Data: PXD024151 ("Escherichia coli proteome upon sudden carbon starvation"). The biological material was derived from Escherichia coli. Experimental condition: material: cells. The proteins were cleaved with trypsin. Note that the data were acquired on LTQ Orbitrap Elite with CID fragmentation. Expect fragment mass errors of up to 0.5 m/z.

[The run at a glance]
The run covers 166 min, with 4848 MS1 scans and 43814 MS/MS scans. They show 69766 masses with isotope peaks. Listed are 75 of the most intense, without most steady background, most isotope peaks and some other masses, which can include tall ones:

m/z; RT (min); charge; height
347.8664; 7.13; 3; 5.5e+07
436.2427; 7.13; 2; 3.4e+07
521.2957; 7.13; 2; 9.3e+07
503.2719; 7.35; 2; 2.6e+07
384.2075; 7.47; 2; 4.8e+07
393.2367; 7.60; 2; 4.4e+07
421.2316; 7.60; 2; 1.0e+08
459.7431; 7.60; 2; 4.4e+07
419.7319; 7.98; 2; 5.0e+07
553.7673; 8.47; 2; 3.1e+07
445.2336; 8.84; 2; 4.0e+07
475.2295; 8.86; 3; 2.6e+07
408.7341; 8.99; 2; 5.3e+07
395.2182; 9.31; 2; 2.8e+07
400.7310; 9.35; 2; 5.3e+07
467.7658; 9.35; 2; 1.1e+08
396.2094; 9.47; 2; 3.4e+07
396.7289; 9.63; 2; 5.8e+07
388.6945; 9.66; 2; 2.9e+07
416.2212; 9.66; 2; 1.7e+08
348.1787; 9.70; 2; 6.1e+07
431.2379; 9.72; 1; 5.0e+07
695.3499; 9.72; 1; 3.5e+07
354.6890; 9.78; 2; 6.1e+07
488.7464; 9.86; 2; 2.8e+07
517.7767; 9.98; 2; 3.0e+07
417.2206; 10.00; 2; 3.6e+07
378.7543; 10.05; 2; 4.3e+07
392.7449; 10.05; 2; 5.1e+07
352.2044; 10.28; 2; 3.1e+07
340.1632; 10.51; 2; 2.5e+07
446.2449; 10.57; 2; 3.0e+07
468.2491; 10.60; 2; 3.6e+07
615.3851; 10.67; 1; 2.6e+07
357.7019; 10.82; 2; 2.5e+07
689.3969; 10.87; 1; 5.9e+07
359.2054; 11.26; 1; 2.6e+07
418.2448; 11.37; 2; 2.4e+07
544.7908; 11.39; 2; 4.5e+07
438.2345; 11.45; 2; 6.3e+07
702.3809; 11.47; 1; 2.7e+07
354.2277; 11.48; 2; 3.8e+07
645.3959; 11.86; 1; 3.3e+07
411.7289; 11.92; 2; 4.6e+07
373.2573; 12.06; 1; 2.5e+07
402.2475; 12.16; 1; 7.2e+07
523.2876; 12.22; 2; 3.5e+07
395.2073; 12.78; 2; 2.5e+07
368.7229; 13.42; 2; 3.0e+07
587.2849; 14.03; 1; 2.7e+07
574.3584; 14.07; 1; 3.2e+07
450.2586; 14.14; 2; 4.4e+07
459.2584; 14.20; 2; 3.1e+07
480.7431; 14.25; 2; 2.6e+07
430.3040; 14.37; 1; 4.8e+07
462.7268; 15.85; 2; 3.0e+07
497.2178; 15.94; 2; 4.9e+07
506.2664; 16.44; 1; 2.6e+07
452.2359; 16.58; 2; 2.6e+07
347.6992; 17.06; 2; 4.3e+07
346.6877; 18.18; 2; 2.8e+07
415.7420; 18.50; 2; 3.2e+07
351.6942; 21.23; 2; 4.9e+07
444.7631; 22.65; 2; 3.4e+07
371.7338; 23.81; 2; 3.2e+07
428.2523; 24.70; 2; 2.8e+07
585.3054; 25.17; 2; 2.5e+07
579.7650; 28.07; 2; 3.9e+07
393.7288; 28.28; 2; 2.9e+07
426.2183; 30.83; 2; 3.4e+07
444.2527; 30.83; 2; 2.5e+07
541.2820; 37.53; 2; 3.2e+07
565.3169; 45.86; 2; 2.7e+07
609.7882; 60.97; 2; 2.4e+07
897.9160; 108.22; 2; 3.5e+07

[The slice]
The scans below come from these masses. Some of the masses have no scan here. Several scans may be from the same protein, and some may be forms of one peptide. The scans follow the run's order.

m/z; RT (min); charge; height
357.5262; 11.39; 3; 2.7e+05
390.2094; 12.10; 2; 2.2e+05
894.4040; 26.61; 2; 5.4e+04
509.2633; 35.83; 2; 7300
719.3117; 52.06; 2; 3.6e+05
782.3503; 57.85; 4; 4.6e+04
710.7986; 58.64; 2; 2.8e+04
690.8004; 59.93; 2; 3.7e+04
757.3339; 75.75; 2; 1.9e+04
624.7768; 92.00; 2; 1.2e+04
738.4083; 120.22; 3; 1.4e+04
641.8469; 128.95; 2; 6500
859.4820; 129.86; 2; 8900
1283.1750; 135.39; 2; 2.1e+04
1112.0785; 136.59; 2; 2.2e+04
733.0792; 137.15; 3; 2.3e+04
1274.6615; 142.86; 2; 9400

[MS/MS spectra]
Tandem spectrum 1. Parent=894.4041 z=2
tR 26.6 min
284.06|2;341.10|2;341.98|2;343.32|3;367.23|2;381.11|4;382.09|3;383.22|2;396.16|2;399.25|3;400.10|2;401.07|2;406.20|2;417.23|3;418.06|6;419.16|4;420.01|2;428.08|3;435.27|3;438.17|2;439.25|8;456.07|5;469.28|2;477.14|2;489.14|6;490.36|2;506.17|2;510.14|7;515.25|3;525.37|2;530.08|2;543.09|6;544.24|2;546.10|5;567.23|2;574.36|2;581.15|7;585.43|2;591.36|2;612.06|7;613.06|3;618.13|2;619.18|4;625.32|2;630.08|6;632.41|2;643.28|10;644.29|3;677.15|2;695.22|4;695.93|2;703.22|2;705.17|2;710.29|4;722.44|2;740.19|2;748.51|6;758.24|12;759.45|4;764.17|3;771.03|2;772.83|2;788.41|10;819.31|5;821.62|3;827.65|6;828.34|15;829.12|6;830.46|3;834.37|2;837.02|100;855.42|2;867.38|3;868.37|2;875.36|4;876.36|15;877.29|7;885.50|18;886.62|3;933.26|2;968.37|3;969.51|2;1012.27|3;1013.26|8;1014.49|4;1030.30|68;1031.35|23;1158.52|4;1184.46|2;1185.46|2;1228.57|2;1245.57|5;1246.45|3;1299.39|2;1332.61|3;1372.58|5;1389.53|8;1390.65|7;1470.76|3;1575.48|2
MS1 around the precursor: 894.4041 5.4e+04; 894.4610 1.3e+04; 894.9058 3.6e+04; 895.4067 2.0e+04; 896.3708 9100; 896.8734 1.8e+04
Interpreted peaks:
837.02 → y17(2+)
1030.30 → y11
1031.35 → y11 iso1
885.50 → p-18(2+)
828.34 → y17-18(2+) or y17-17(2+)
876.36 → y9
758.24 → b7
788.41 → y16(2+)
1013.26 → y11-17
1389.53 → y15
612.06 → b6-18
1390.65 → y15 iso1
877.29 → y9 iso1
630.08 → b6
543.09 → b5
489.14 → y5
1245.57 → y13
819.31 → y8
456.07 → b4
1372.58 → y15-17
695.22 → y15(2+)
1158.52 → y12
381.11 → b3-18
428.08 → a4
613.06 → b6-18 iso1
1246.45 → y13 iso1
1012.27 → y11-18
1332.61 → y14
1299.39 → b13
544.24 → b5 iso1
740.19 → b7-18
618.13 → y6
933.26 → y10
705.17 → y7
Interpretation: DPWGSSKPGGNSEGNGNK, probability 0.99

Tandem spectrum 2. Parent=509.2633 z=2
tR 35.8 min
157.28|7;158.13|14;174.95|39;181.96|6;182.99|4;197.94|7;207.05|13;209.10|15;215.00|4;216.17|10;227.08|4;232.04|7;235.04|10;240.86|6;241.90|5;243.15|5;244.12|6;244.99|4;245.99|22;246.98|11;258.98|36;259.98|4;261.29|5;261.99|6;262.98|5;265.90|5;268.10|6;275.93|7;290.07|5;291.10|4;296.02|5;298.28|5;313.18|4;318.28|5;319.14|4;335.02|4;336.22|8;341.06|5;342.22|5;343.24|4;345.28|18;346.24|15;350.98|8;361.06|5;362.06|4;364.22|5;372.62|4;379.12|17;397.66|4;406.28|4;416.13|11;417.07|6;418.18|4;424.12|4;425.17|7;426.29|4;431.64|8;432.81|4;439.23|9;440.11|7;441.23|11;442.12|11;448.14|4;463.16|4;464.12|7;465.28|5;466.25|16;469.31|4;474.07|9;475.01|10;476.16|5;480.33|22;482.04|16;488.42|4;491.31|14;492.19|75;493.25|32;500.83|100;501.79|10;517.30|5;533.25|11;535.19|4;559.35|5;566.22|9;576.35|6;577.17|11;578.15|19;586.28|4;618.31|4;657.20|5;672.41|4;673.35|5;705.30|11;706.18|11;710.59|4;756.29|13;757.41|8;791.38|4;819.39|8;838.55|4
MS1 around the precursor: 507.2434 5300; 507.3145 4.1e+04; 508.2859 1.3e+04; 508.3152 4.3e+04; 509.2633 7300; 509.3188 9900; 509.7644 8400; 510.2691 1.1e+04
Interpreted peaks:
174.95 → y1
245.99 → y2
345.28 → y3
416.13 → y4
442.12 → b4
705.30 → y6
425.17 → b4-17
181.96 → b2-18
296.02 → b3-17
313.18 → b3
424.12 → b4-18
Interpretation: QAIEC(cam)AVAR, probability 0.99

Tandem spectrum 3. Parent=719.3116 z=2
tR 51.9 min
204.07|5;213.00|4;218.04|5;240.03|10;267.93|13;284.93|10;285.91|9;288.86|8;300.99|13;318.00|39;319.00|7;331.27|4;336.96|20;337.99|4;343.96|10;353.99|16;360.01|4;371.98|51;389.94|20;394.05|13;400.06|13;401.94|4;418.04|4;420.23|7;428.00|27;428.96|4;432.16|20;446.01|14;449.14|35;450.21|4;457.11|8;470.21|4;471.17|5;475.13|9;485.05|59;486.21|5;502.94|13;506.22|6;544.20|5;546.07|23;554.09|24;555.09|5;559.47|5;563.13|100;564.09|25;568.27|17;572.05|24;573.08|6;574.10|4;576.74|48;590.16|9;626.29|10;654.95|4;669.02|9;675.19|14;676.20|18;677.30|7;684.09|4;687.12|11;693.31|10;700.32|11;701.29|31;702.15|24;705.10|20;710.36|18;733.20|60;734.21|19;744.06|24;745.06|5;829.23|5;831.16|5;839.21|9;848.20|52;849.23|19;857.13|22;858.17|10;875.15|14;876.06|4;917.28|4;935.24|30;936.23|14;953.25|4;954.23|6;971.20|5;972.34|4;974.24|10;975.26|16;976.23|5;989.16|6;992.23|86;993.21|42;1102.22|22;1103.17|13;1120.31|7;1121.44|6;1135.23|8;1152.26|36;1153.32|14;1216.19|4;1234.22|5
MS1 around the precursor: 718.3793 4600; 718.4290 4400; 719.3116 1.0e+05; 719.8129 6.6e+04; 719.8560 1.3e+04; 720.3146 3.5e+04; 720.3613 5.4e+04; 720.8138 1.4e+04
Interpreted peaks:
563.13 → y5
992.23 → y10
733.20 → y7
485.05 → b5-18
848.20 → y8
576.74 → y11(2+)
993.21 → y10 iso1
318.00 → y3
1152.26 → y11
449.14 → y4
935.24 → y9
428.00 → b4-18
564.09 → y5 iso1
572.05 → b6-18
744.06 → b8-18
546.07 → y5-17
1102.22 → b11-18
857.13 → b9-18
705.10 → b7
734.21 → y7 iso1
849.23 → y8 iso1
676.20 → y6
710.36 → p-18(2+)
975.26 → y10-17
936.23 → y9 iso1
446.01 → b4
1153.32 → y11 iso1
875.15 → b9
267.93 → b3-18
1103.17 → b11-18 iso1
300.99 → y3-17
502.94 → b5
687.12 → b7-18
858.17 → b9-18 iso1
626.29 → y12(2+)
974.24 → y10-18
590.16 → b6
475.13 → a5
1120.31 → b11
677.30 → y6 iso1
989.16 → b10
1121.44 → b11 iso1
486.21 → b5-18 iso1
971.20 → b10-18
976.23 → y10-17 iso1
745.06 → b8-18 iso1
204.07 → y2
831.16 → y8-17
450.21 → y4 iso1
418.04 → a4
876.06 → b9 iso1
917.28 → y9-18
Interpretation: EGVC(cam)GSDGLNMNGK, probability 0.99

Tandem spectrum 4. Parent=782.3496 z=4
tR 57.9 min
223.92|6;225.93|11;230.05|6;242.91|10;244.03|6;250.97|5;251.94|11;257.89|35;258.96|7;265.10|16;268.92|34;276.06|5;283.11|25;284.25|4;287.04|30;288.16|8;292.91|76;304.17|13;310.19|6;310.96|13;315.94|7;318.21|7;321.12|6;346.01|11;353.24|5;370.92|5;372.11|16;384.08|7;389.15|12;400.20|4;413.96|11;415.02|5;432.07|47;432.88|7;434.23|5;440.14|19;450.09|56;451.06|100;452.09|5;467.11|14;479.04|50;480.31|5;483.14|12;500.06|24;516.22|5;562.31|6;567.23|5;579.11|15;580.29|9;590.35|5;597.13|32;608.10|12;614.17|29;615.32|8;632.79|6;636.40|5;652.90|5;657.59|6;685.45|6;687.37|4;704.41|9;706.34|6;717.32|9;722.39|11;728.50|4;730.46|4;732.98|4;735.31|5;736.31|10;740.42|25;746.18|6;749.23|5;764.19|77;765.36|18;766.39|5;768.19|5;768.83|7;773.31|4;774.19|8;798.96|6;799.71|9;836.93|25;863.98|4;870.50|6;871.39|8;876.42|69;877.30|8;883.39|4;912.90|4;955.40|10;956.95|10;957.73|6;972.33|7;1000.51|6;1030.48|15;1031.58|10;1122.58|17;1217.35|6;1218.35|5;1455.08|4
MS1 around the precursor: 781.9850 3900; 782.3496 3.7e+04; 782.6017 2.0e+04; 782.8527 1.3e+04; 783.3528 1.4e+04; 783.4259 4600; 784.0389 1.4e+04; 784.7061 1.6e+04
Interpreted peaks:
876.42 → y9 or y26(3+)
432.07 → y4
257.89 → b2
597.13 → b5
836.93 → y17(2+)
500.06 → b4
1122.58 → y22(2+)
372.11 → b3
579.11 → b5-18
1030.48 → y11
467.11 → y10(2+)
483.14 → b4-17
413.96 → y4-18
242.91 → y2-18
1031.58 → y11 iso1
972.33 → y19(2+)
432.88 → y4 iso1
318.21 → y3
230.05 → a2
768.19 → b7
883.39 → b8
Interpretation: AWNQPGNN(deam)GQDRDPWGSSKPGGNSEGNGNK, probability 0.75 or AWNQPGNNGQDRDPWGSSKPGGNSEGN(deam)GNK, probability 0.10 or AWNQPGN(deam)NGQDRDPWGSSKPGGNSEGNGNK, probability 0.05
The fragments leave the site open.

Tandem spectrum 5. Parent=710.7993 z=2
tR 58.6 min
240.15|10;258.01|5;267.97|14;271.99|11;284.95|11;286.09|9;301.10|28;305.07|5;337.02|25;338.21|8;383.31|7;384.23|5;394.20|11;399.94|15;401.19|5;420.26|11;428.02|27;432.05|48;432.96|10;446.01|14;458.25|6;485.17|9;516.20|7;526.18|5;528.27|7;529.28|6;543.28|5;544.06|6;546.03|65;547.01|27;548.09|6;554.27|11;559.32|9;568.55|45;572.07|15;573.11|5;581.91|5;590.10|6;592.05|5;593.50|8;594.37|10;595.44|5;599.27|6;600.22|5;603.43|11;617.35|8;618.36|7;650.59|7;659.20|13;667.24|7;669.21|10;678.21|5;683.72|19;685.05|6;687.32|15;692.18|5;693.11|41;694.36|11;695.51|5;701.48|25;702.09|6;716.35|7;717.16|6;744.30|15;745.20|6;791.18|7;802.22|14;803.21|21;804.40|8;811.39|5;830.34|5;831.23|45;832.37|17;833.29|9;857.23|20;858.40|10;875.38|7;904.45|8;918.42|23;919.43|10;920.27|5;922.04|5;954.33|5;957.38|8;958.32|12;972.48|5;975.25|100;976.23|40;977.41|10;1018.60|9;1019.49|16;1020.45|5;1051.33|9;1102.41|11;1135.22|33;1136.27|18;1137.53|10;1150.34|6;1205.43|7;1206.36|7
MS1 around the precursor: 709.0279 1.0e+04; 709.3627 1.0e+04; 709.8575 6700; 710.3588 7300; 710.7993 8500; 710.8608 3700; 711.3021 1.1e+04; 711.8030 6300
Relative to scan 3, this peptide measures about 17.02 Da lighter. Recurring here: scan 3's b4, b6 and b9. Moved by the same mass: scan 3's y3 to 301.10, y4 to 432.05, y5 to 546.03, y6 to 659.20, y7 to 716.35.
Interpreted peaks:
975.25 → y10
546.03 → y5
432.05 → y4
568.55 → y11(2+)
831.23 → y8
976.23 → y10 iso1
1135.22 → y11
301.10 → y3
428.02 → b4-18
547.01 → y5 iso1
701.48 → p-18(2+)
918.42 → y9
857.23 → b9-18
1136.27 → y11 iso1
832.37 → y8 iso1
572.07 → b6-18
446.01 → b4
267.97 → b3-18
659.20 → y6
958.32 → y10-17
1102.41 → b11-18
432.96 → y4 iso1
919.43 → y9 iso1
858.40 → b9-18 iso1
485.17 → b5-18
957.38 → y10-18
716.35 → y7
875.38 → b9
590.10 → b6
573.11 → b6-18 iso1
258.01 → a3
Interpretation: EGVC(cam)GSDGLNMN(-nh3)GK, probability 0.70 or EGVC(cam)GSDGLN(-nh3)MNGK, probability 0.05 or something else, probability 0.25
The fragments leave the site open.

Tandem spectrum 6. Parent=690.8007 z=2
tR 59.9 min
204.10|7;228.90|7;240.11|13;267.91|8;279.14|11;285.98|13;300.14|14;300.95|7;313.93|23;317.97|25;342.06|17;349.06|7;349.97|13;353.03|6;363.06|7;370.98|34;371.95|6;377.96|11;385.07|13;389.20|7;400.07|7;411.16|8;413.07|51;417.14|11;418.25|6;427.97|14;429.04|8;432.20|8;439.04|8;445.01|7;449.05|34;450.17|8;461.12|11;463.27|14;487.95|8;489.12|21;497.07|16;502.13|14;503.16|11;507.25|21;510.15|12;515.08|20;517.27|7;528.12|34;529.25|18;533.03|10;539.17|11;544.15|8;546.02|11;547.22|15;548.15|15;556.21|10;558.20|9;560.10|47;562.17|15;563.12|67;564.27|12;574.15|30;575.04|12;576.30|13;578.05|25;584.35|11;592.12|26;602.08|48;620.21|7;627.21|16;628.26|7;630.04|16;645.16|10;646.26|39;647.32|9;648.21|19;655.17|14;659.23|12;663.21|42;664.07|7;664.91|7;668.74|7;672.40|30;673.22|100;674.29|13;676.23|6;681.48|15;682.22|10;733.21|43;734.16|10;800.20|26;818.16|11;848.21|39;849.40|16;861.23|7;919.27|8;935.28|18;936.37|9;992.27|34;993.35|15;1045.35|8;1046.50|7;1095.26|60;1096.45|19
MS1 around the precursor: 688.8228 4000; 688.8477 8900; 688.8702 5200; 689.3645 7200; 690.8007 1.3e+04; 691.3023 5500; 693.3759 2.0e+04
Relative to scan 3, this peptide measures about 57.02 Da lighter. Recurring here: scan 3's y3, y4, y5, y6, y7, y8, y9 and y10. Moved by the same mass: that scan's b6 to 533.03, b7 to 648.21, b9 to 818.16, y11 to 1095.26.
Interpreted peaks:
563.12 → y5
1095.26 → y11
733.21 → y7
848.21 → y8
992.27 → y10
370.98 → b4-18
449.05 → y4
800.20 → b9-18
317.97 → y3
515.08 → b6-18
648.21 → b7
1096.45 → y11 iso1
935.28 → y9
630.04 → b7-18
849.40 → y8 iso1
993.35 → y10 iso1
427.97 → b5-18
285.98 → b3
564.27 → y5 iso1
818.16 → b9
533.03 → b6
734.16 → y7 iso1
936.37 → y9 iso1
450.17 → y4 iso1
267.91 → b3-18
1045.35 → b11-18
204.10 → y2
676.23 → y6
Interpretation: EGVCGSDGLNMNGK, probability 0.99

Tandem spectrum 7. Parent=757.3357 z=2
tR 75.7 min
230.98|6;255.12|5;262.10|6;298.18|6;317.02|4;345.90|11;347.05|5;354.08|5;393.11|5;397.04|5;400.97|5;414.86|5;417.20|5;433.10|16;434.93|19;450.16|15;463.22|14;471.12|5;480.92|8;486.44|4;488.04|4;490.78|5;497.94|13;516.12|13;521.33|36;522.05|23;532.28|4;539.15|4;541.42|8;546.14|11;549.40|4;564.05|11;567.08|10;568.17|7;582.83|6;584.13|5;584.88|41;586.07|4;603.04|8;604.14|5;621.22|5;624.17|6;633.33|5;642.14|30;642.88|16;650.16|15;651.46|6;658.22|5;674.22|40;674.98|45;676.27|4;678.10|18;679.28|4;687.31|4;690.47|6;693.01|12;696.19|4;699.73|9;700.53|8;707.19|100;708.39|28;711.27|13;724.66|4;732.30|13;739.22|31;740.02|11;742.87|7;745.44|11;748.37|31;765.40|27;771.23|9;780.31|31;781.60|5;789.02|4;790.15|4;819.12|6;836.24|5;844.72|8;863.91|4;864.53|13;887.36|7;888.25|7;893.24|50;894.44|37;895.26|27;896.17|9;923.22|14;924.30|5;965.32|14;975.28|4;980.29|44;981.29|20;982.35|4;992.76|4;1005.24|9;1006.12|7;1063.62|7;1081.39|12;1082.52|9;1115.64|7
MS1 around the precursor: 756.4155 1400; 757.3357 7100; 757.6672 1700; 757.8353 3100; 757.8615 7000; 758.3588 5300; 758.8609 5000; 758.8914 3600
Interpreted peaks:
707.19 → y6
893.24 → y7
980.29 → y8
584.88 → y10(2+)
521.33 → y4
748.37 → p-18(2+)
642.14 → y11(2+)
708.39 → y6 iso1
981.29 → y8 iso1
433.10 → b4 or y3-17
650.16 → y5
450.16 → y3
516.12 → b5-18
1081.39 → y9
345.90 → b3
699.73 → y12(2+)
1082.52 → y9 iso1
603.04 → b6-18
541.42 → y9(2+)
230.98 → b2
621.22 → b6
414.86 → b4-18
975.28 → b9-18
789.02 → b7-18
Interpretation: DDDSTSWGEAFKR, probability 0.99

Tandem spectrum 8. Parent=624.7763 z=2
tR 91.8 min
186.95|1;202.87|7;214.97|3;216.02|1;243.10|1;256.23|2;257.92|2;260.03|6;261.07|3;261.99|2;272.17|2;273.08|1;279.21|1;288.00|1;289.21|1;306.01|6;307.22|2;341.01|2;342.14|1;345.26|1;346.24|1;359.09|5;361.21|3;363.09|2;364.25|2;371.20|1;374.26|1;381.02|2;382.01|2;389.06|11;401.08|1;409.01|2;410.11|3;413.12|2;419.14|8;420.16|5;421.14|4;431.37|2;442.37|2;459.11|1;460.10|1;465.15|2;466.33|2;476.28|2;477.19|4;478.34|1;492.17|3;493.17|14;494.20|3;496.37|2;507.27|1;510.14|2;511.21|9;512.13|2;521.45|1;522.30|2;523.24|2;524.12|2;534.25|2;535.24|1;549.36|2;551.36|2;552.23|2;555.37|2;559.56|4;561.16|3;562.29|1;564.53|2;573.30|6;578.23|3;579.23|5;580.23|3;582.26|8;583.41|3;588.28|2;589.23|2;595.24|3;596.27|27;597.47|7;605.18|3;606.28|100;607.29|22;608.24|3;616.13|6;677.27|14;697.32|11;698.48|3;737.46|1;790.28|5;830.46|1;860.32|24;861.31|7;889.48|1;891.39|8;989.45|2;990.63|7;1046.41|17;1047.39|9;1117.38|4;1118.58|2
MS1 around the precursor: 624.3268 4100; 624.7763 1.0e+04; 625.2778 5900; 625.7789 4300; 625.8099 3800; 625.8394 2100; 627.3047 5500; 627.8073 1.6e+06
Interpreted peaks:
860.32 → y6
1046.41 → y8
697.32 → y5
389.06 → b4
1047.39 → y8 iso1
582.26 → y4
419.14 → y3
202.87 → b2
861.31 → y6 iso1
260.03 → b3
306.01 → y2
1117.38 → y9
698.48 → y5 iso1
583.41 → y4 iso1
552.23 → b5
989.45 → y7
Interpretation: MAGEYDYLMR, probability 0.99

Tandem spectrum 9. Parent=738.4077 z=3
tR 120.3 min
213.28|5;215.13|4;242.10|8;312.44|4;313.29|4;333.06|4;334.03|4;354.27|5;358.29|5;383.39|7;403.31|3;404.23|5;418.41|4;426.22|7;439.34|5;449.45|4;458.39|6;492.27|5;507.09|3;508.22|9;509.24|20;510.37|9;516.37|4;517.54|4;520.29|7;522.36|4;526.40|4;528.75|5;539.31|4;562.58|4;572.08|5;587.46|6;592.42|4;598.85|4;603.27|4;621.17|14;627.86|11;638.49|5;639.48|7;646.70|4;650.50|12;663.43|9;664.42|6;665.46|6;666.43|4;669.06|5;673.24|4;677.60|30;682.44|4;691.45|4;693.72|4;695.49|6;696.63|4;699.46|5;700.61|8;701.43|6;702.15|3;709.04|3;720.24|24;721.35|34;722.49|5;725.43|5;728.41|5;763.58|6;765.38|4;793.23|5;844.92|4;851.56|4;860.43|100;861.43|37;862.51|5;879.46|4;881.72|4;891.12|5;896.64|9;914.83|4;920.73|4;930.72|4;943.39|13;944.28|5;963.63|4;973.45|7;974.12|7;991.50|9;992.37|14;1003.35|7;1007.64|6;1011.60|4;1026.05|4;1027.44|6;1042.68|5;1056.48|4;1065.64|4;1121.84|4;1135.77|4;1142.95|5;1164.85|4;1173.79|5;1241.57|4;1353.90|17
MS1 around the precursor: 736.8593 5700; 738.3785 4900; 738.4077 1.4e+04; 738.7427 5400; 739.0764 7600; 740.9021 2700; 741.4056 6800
Interpreted peaks:
860.43 → y7
861.43 → y7 iso1
677.60 → b13(2+)
1353.90 → b13
621.17 → b12(2+)
650.50 → y5 or y11-17(2+)
426.22 → b4
973.45 → y8
213.28 → b2
879.46 → b9-18
Interpretation: VLVNDKGGNLMVLPLDQM(ox)LK, probability 0.90

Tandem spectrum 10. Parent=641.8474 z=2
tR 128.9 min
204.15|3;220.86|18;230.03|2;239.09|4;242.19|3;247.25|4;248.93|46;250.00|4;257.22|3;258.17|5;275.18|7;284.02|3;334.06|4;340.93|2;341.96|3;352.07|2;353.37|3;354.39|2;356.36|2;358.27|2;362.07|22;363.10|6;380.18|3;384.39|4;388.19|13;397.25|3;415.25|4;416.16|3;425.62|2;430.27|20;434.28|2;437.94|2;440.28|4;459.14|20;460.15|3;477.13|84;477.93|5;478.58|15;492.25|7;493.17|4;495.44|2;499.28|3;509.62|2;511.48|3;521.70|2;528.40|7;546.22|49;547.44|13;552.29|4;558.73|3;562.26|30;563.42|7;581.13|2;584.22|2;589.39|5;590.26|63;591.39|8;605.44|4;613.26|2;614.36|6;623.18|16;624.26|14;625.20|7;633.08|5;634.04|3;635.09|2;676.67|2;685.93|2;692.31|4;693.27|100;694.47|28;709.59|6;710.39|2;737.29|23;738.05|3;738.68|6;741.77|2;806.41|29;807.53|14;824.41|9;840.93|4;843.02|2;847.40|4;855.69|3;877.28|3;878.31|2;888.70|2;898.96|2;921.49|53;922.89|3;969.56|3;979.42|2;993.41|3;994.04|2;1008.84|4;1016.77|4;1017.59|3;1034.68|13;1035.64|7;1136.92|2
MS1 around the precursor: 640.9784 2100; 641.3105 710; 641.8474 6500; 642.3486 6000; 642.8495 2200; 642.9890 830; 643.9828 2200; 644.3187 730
Interpreted peaks:
693.27 → y6
477.13 → b4
590.26 → b5
921.49 → y8
546.22 → y5
248.93 → b2
562.26 → a5
806.41 → y7
737.29 → b6
362.07 → b3
459.14 → y4 or b4-18
220.86 → a2
807.53 → y7 iso1
1034.68 → y9
388.19 → y3
824.41 → b7
591.39 → b5 iso1
275.18 → y2
1035.64 → y9 iso1
363.10 → b3 iso1
334.06 → a3
877.28 → b8-18
Interpretation: (pyro)-QHLDIFSALQK, probability 0.99

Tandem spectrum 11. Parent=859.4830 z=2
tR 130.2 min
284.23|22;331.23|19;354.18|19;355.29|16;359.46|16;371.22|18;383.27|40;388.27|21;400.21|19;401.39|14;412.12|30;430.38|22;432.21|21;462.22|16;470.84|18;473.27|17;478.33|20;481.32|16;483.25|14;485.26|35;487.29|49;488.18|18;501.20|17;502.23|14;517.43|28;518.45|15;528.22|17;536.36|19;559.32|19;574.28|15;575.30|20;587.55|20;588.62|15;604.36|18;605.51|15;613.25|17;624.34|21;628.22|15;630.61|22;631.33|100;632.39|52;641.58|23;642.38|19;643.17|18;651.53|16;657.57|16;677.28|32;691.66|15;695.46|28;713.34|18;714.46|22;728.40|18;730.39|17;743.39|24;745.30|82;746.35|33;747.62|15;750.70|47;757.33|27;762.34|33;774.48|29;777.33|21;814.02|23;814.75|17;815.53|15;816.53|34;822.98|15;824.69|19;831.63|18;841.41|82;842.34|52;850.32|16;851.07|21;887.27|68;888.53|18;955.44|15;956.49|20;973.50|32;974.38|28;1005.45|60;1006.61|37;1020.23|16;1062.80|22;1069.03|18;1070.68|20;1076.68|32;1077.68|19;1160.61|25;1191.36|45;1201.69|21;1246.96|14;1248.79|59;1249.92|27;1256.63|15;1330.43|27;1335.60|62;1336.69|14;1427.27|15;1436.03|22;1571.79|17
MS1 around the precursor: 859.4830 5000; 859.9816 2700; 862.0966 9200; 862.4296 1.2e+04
Interpreted peaks:
631.33 → y7
745.30 → y8
1335.60 → y14
1005.45 → y10
1248.79 → y13
632.39 → y7 iso1
487.29 → y5
1191.36 → y12
383.27 → b4
1006.61 → y10 iso1
746.35 → y8 iso1
973.50 → b10
1076.68 → y11
774.48 → y16(2+)
695.46 → b8-18
1249.92 → y13 iso1
284.23 → b3
388.27 → y4
624.34 → b7-18
1077.68 → y11 iso1
331.23 → y3
713.34 → b8
488.18 → y5 iso1
371.22 → y4-17
728.40 → y8-17
1571.79 → b17
850.32 → p-18(2+)
955.44 → b10-18
574.28 → y6
1336.69 → y14 iso1
Interpretation: GLIVSGDAFINGSVGLAK, probability 0.99

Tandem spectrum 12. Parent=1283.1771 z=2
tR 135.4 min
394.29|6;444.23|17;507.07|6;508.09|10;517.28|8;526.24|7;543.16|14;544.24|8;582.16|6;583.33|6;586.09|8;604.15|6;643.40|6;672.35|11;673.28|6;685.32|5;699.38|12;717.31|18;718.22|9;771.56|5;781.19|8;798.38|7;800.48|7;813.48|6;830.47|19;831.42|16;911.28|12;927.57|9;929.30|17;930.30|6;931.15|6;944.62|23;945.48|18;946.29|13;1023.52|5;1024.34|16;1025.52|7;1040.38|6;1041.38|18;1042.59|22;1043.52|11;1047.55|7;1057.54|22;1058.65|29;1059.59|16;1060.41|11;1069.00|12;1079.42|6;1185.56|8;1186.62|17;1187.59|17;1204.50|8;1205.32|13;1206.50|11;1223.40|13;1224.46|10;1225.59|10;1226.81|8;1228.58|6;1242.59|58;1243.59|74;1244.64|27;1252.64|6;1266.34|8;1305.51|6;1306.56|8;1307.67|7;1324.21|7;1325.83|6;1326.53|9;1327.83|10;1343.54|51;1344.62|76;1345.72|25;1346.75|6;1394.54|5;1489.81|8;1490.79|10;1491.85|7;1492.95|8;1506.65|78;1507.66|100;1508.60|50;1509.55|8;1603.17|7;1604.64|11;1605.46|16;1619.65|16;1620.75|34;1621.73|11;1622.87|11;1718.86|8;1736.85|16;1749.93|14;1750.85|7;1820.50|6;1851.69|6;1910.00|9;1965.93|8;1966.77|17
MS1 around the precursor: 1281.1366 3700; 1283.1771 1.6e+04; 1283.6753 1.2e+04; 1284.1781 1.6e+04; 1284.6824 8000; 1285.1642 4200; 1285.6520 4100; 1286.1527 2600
Interpreted peaks:
1506.65 → y14
1242.59 → y12
1343.54 → y13
1057.54 → y10
830.47 → y8
1041.38 → b10-18
444.23 → y4
929.30 → b9-17
543.16 → b5 or y5
1205.32 → b11-17
946.29 → b9
1069.00 → y20(2+)
1621.73 → b15
1604.64 → b15-17
1622.87 → b15 iso1
672.35 → y6
1206.50 → b11-17 iso1
1306.56 → b12-17
1185.56 → y11
1965.93 → y18
1204.50 → b11-18
1718.86 → b16-17
1307.67 → b12-17 iso1
813.48 → y8-17
583.33 → b6-17
673.28 → y6 iso1
582.16 → b6-18
1305.51 → b12-18
930.30 → b9-17 iso1
Interpretation: QTISLGGC(cam)EIYTGQLNGTEVALLK, probability 0.99

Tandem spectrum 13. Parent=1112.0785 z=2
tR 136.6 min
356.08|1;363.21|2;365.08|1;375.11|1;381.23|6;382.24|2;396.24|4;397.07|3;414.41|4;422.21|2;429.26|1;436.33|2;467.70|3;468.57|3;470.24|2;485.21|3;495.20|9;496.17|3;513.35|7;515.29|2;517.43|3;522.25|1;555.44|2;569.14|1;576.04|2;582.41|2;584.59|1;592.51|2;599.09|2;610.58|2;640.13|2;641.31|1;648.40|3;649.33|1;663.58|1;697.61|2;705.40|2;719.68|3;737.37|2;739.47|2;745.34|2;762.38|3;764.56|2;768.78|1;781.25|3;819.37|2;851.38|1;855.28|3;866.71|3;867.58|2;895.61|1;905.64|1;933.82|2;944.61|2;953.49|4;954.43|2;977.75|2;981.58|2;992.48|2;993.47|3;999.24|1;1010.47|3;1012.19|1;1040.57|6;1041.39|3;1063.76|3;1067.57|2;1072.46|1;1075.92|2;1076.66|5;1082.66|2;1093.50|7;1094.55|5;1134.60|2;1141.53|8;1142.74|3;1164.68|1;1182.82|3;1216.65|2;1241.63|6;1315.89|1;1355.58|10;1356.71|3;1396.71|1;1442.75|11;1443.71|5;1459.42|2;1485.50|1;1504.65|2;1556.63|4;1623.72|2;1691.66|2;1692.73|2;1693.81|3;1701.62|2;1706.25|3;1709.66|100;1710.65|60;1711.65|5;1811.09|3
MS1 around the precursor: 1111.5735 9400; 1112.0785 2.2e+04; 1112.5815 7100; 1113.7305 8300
Interpreted peaks:
1709.66 → y16
1710.65 → y16 iso1
1442.75 → y13
1355.58 → y12
495.20 → b5-18
1141.53 → y10
513.35 → b5
1040.57 → y9
1241.63 → a13
1443.71 → y13 iso1
953.49 → y8
396.24 → b4-18
414.41 → b4
517.43 → y4
485.21 → a5
1041.39 → y9 iso1
496.17 → b5-18 iso1
866.71 → y7
1182.82 → b12
648.40 → y5
1063.76 → b11-18
762.38 → b8-18
582.41 → a6
954.43 → y8 iso1
Interpretation: LVNSVPGLSDVTSSFAMEQIK selected as M+1, probability 0.99

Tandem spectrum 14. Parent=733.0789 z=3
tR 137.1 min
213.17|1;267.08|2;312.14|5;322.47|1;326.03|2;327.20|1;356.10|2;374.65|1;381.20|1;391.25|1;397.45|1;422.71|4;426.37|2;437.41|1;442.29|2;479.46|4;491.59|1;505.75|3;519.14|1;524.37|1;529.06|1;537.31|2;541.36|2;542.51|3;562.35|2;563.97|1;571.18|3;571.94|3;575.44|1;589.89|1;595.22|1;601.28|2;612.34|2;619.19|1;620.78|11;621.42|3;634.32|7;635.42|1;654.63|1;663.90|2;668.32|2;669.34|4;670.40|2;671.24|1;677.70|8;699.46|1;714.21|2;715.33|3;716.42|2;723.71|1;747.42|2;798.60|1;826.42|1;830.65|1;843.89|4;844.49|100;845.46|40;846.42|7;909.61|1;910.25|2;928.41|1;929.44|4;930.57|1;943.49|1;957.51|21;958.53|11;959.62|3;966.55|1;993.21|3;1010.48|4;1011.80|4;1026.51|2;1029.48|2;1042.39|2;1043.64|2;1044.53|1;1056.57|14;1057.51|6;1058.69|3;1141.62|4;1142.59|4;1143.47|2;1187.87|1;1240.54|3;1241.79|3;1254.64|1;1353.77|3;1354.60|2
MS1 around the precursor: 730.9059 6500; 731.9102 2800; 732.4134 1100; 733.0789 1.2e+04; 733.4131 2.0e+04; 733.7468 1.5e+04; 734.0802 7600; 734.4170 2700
Relative to scan 9, this peptide measures about 15.99 Da lighter. Recurring here: scan 9's b12(2+) and b13. Moved by the same mass: that scan's y7 to 844.49, y8 to 957.51.
Interpreted peaks:
844.49 → y7
845.46 → y7 iso1
957.51 → y8
1056.57 → y9
958.53 → y8 iso1
620.78 → b12(2+)
634.32 → y5
1057.51 → y9 iso1
312.14 → b3
1141.62 → b11
479.46 → y8(2+)
1010.48 → b10
422.71 → y7(2+)
669.34 → b6
1240.54 → b12
1353.77 → b13
993.21 → y18(2+)
571.18 → b11(2+)
505.75 → b10(2+)
747.42 → y6
668.32 → b13-18(2+)
1354.60 → b13 iso1
635.42 → y5 iso1
Interpretation: VLVNDKGGNLMVLPLDQMLK, probability 0.99

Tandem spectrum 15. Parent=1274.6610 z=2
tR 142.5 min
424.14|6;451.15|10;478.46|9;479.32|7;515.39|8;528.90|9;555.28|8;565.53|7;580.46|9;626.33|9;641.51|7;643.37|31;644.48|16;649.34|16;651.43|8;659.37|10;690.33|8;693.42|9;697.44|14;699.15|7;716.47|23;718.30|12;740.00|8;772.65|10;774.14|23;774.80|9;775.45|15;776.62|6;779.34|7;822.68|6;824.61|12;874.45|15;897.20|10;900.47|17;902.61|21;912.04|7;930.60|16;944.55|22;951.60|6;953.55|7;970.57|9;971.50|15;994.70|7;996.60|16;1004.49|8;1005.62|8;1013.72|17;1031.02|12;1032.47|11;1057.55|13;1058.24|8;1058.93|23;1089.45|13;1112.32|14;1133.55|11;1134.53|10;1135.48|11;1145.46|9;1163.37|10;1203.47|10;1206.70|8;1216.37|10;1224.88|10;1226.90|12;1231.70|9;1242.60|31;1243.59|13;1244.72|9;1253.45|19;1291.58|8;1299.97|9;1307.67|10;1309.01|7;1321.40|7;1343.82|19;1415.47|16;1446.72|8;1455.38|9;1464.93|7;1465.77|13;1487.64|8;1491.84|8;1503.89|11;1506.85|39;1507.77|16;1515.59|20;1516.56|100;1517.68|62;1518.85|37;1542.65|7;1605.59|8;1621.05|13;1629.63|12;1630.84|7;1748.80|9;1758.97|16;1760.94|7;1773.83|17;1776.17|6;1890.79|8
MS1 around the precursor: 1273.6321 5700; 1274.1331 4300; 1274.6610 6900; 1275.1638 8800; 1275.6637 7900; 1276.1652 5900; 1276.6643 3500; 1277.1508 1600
Against scan 12, the neutral mass is about 17.03 Da lighter. The peaks in common include that scan's y10, y12, y13 and y14.
Interpreted peaks:
1506.85 → y14
1242.60 → y12
944.55 → y9
1343.82 → y13
1507.77 → y14 iso1
1112.32 → y21(2+)
1243.59 → y12 iso1
1057.55 → y10
1748.80 → y16
555.28 → a6
1491.84 → b14
1890.79 → y17-18
565.53 → b6-18
Interpretation: (pyro)-QTISLGGC(cam)EIYTGQLNGTEVALLK, probability 0.90

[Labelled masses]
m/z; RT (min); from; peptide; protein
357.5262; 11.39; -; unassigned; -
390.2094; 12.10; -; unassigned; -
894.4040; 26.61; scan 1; DPWGSSKPGGNSEGNGNK; hflK
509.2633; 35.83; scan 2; QAIEC(cam)AVAR; ydfH
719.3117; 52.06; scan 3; EGVC(cam)GSDGLNMNGK; sdhB
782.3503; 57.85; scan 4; AWNQPGNN(deam)GQDRDPWGSSKPGGNSEGNGNK (site uncertain); hflK
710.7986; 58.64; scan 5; EGVC(cam)GSDGLNMN(-nh3)GK (uncertain); sdhB, if the peptide is right
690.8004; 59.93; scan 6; EGVCGSDGLNMNGK; sdhB
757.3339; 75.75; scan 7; DDDSTSWGEAFKR; mdoH
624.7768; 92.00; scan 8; MAGEYDYLMR; decR
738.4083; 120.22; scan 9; VLVNDKGGNLMVLPLDQM(ox)LK; hflK
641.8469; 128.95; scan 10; (pyro)-QHLDIFSALQK; ydfH
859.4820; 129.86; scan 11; GLIVSGDAFINGSVGLAK; mtnN
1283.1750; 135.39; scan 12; QTISLGGC(cam)EIYTGQLNGTEVALLK; mtnN
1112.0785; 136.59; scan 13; LVNSVPGLSDVTSSFAMEQIK selected as M+1; decR
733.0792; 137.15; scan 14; VLVNDKGGNLMVLPLDQMLK; hflK
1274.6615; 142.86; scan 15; (pyro)-QTISLGGC(cam)EIYTGQLNGTEVALLK; mtnN

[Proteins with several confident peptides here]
- Scans 1, 4, 9 and 14: 3 peptides of Protein HflK (hflK, P0ABC8). These scans cover residues 2-31 and 341-360 of its 419 residues.
- Scans 2 and 10: 2 peptides of Uncharacterized HTH-type transcriptional regulator YdfH (ydfH, P0ACM3). These scans cover residues 91-99 and 183-193 of its 228 residues.
- Scans 8 and 13: 2 peptides of DNA-binding transcriptional activator DecR (decR, P0ACJ7). These scans cover residues 99-108 and 124-144 of its 152 residues.
- Scans 11, 12 and 15: 2 peptides of 5'-methylthioadenosine/S-adenosylhomocysteine nucleosidase (mtnN, P0AF14). These scans cover residues 24-47 and 143-160 of its 232 residues.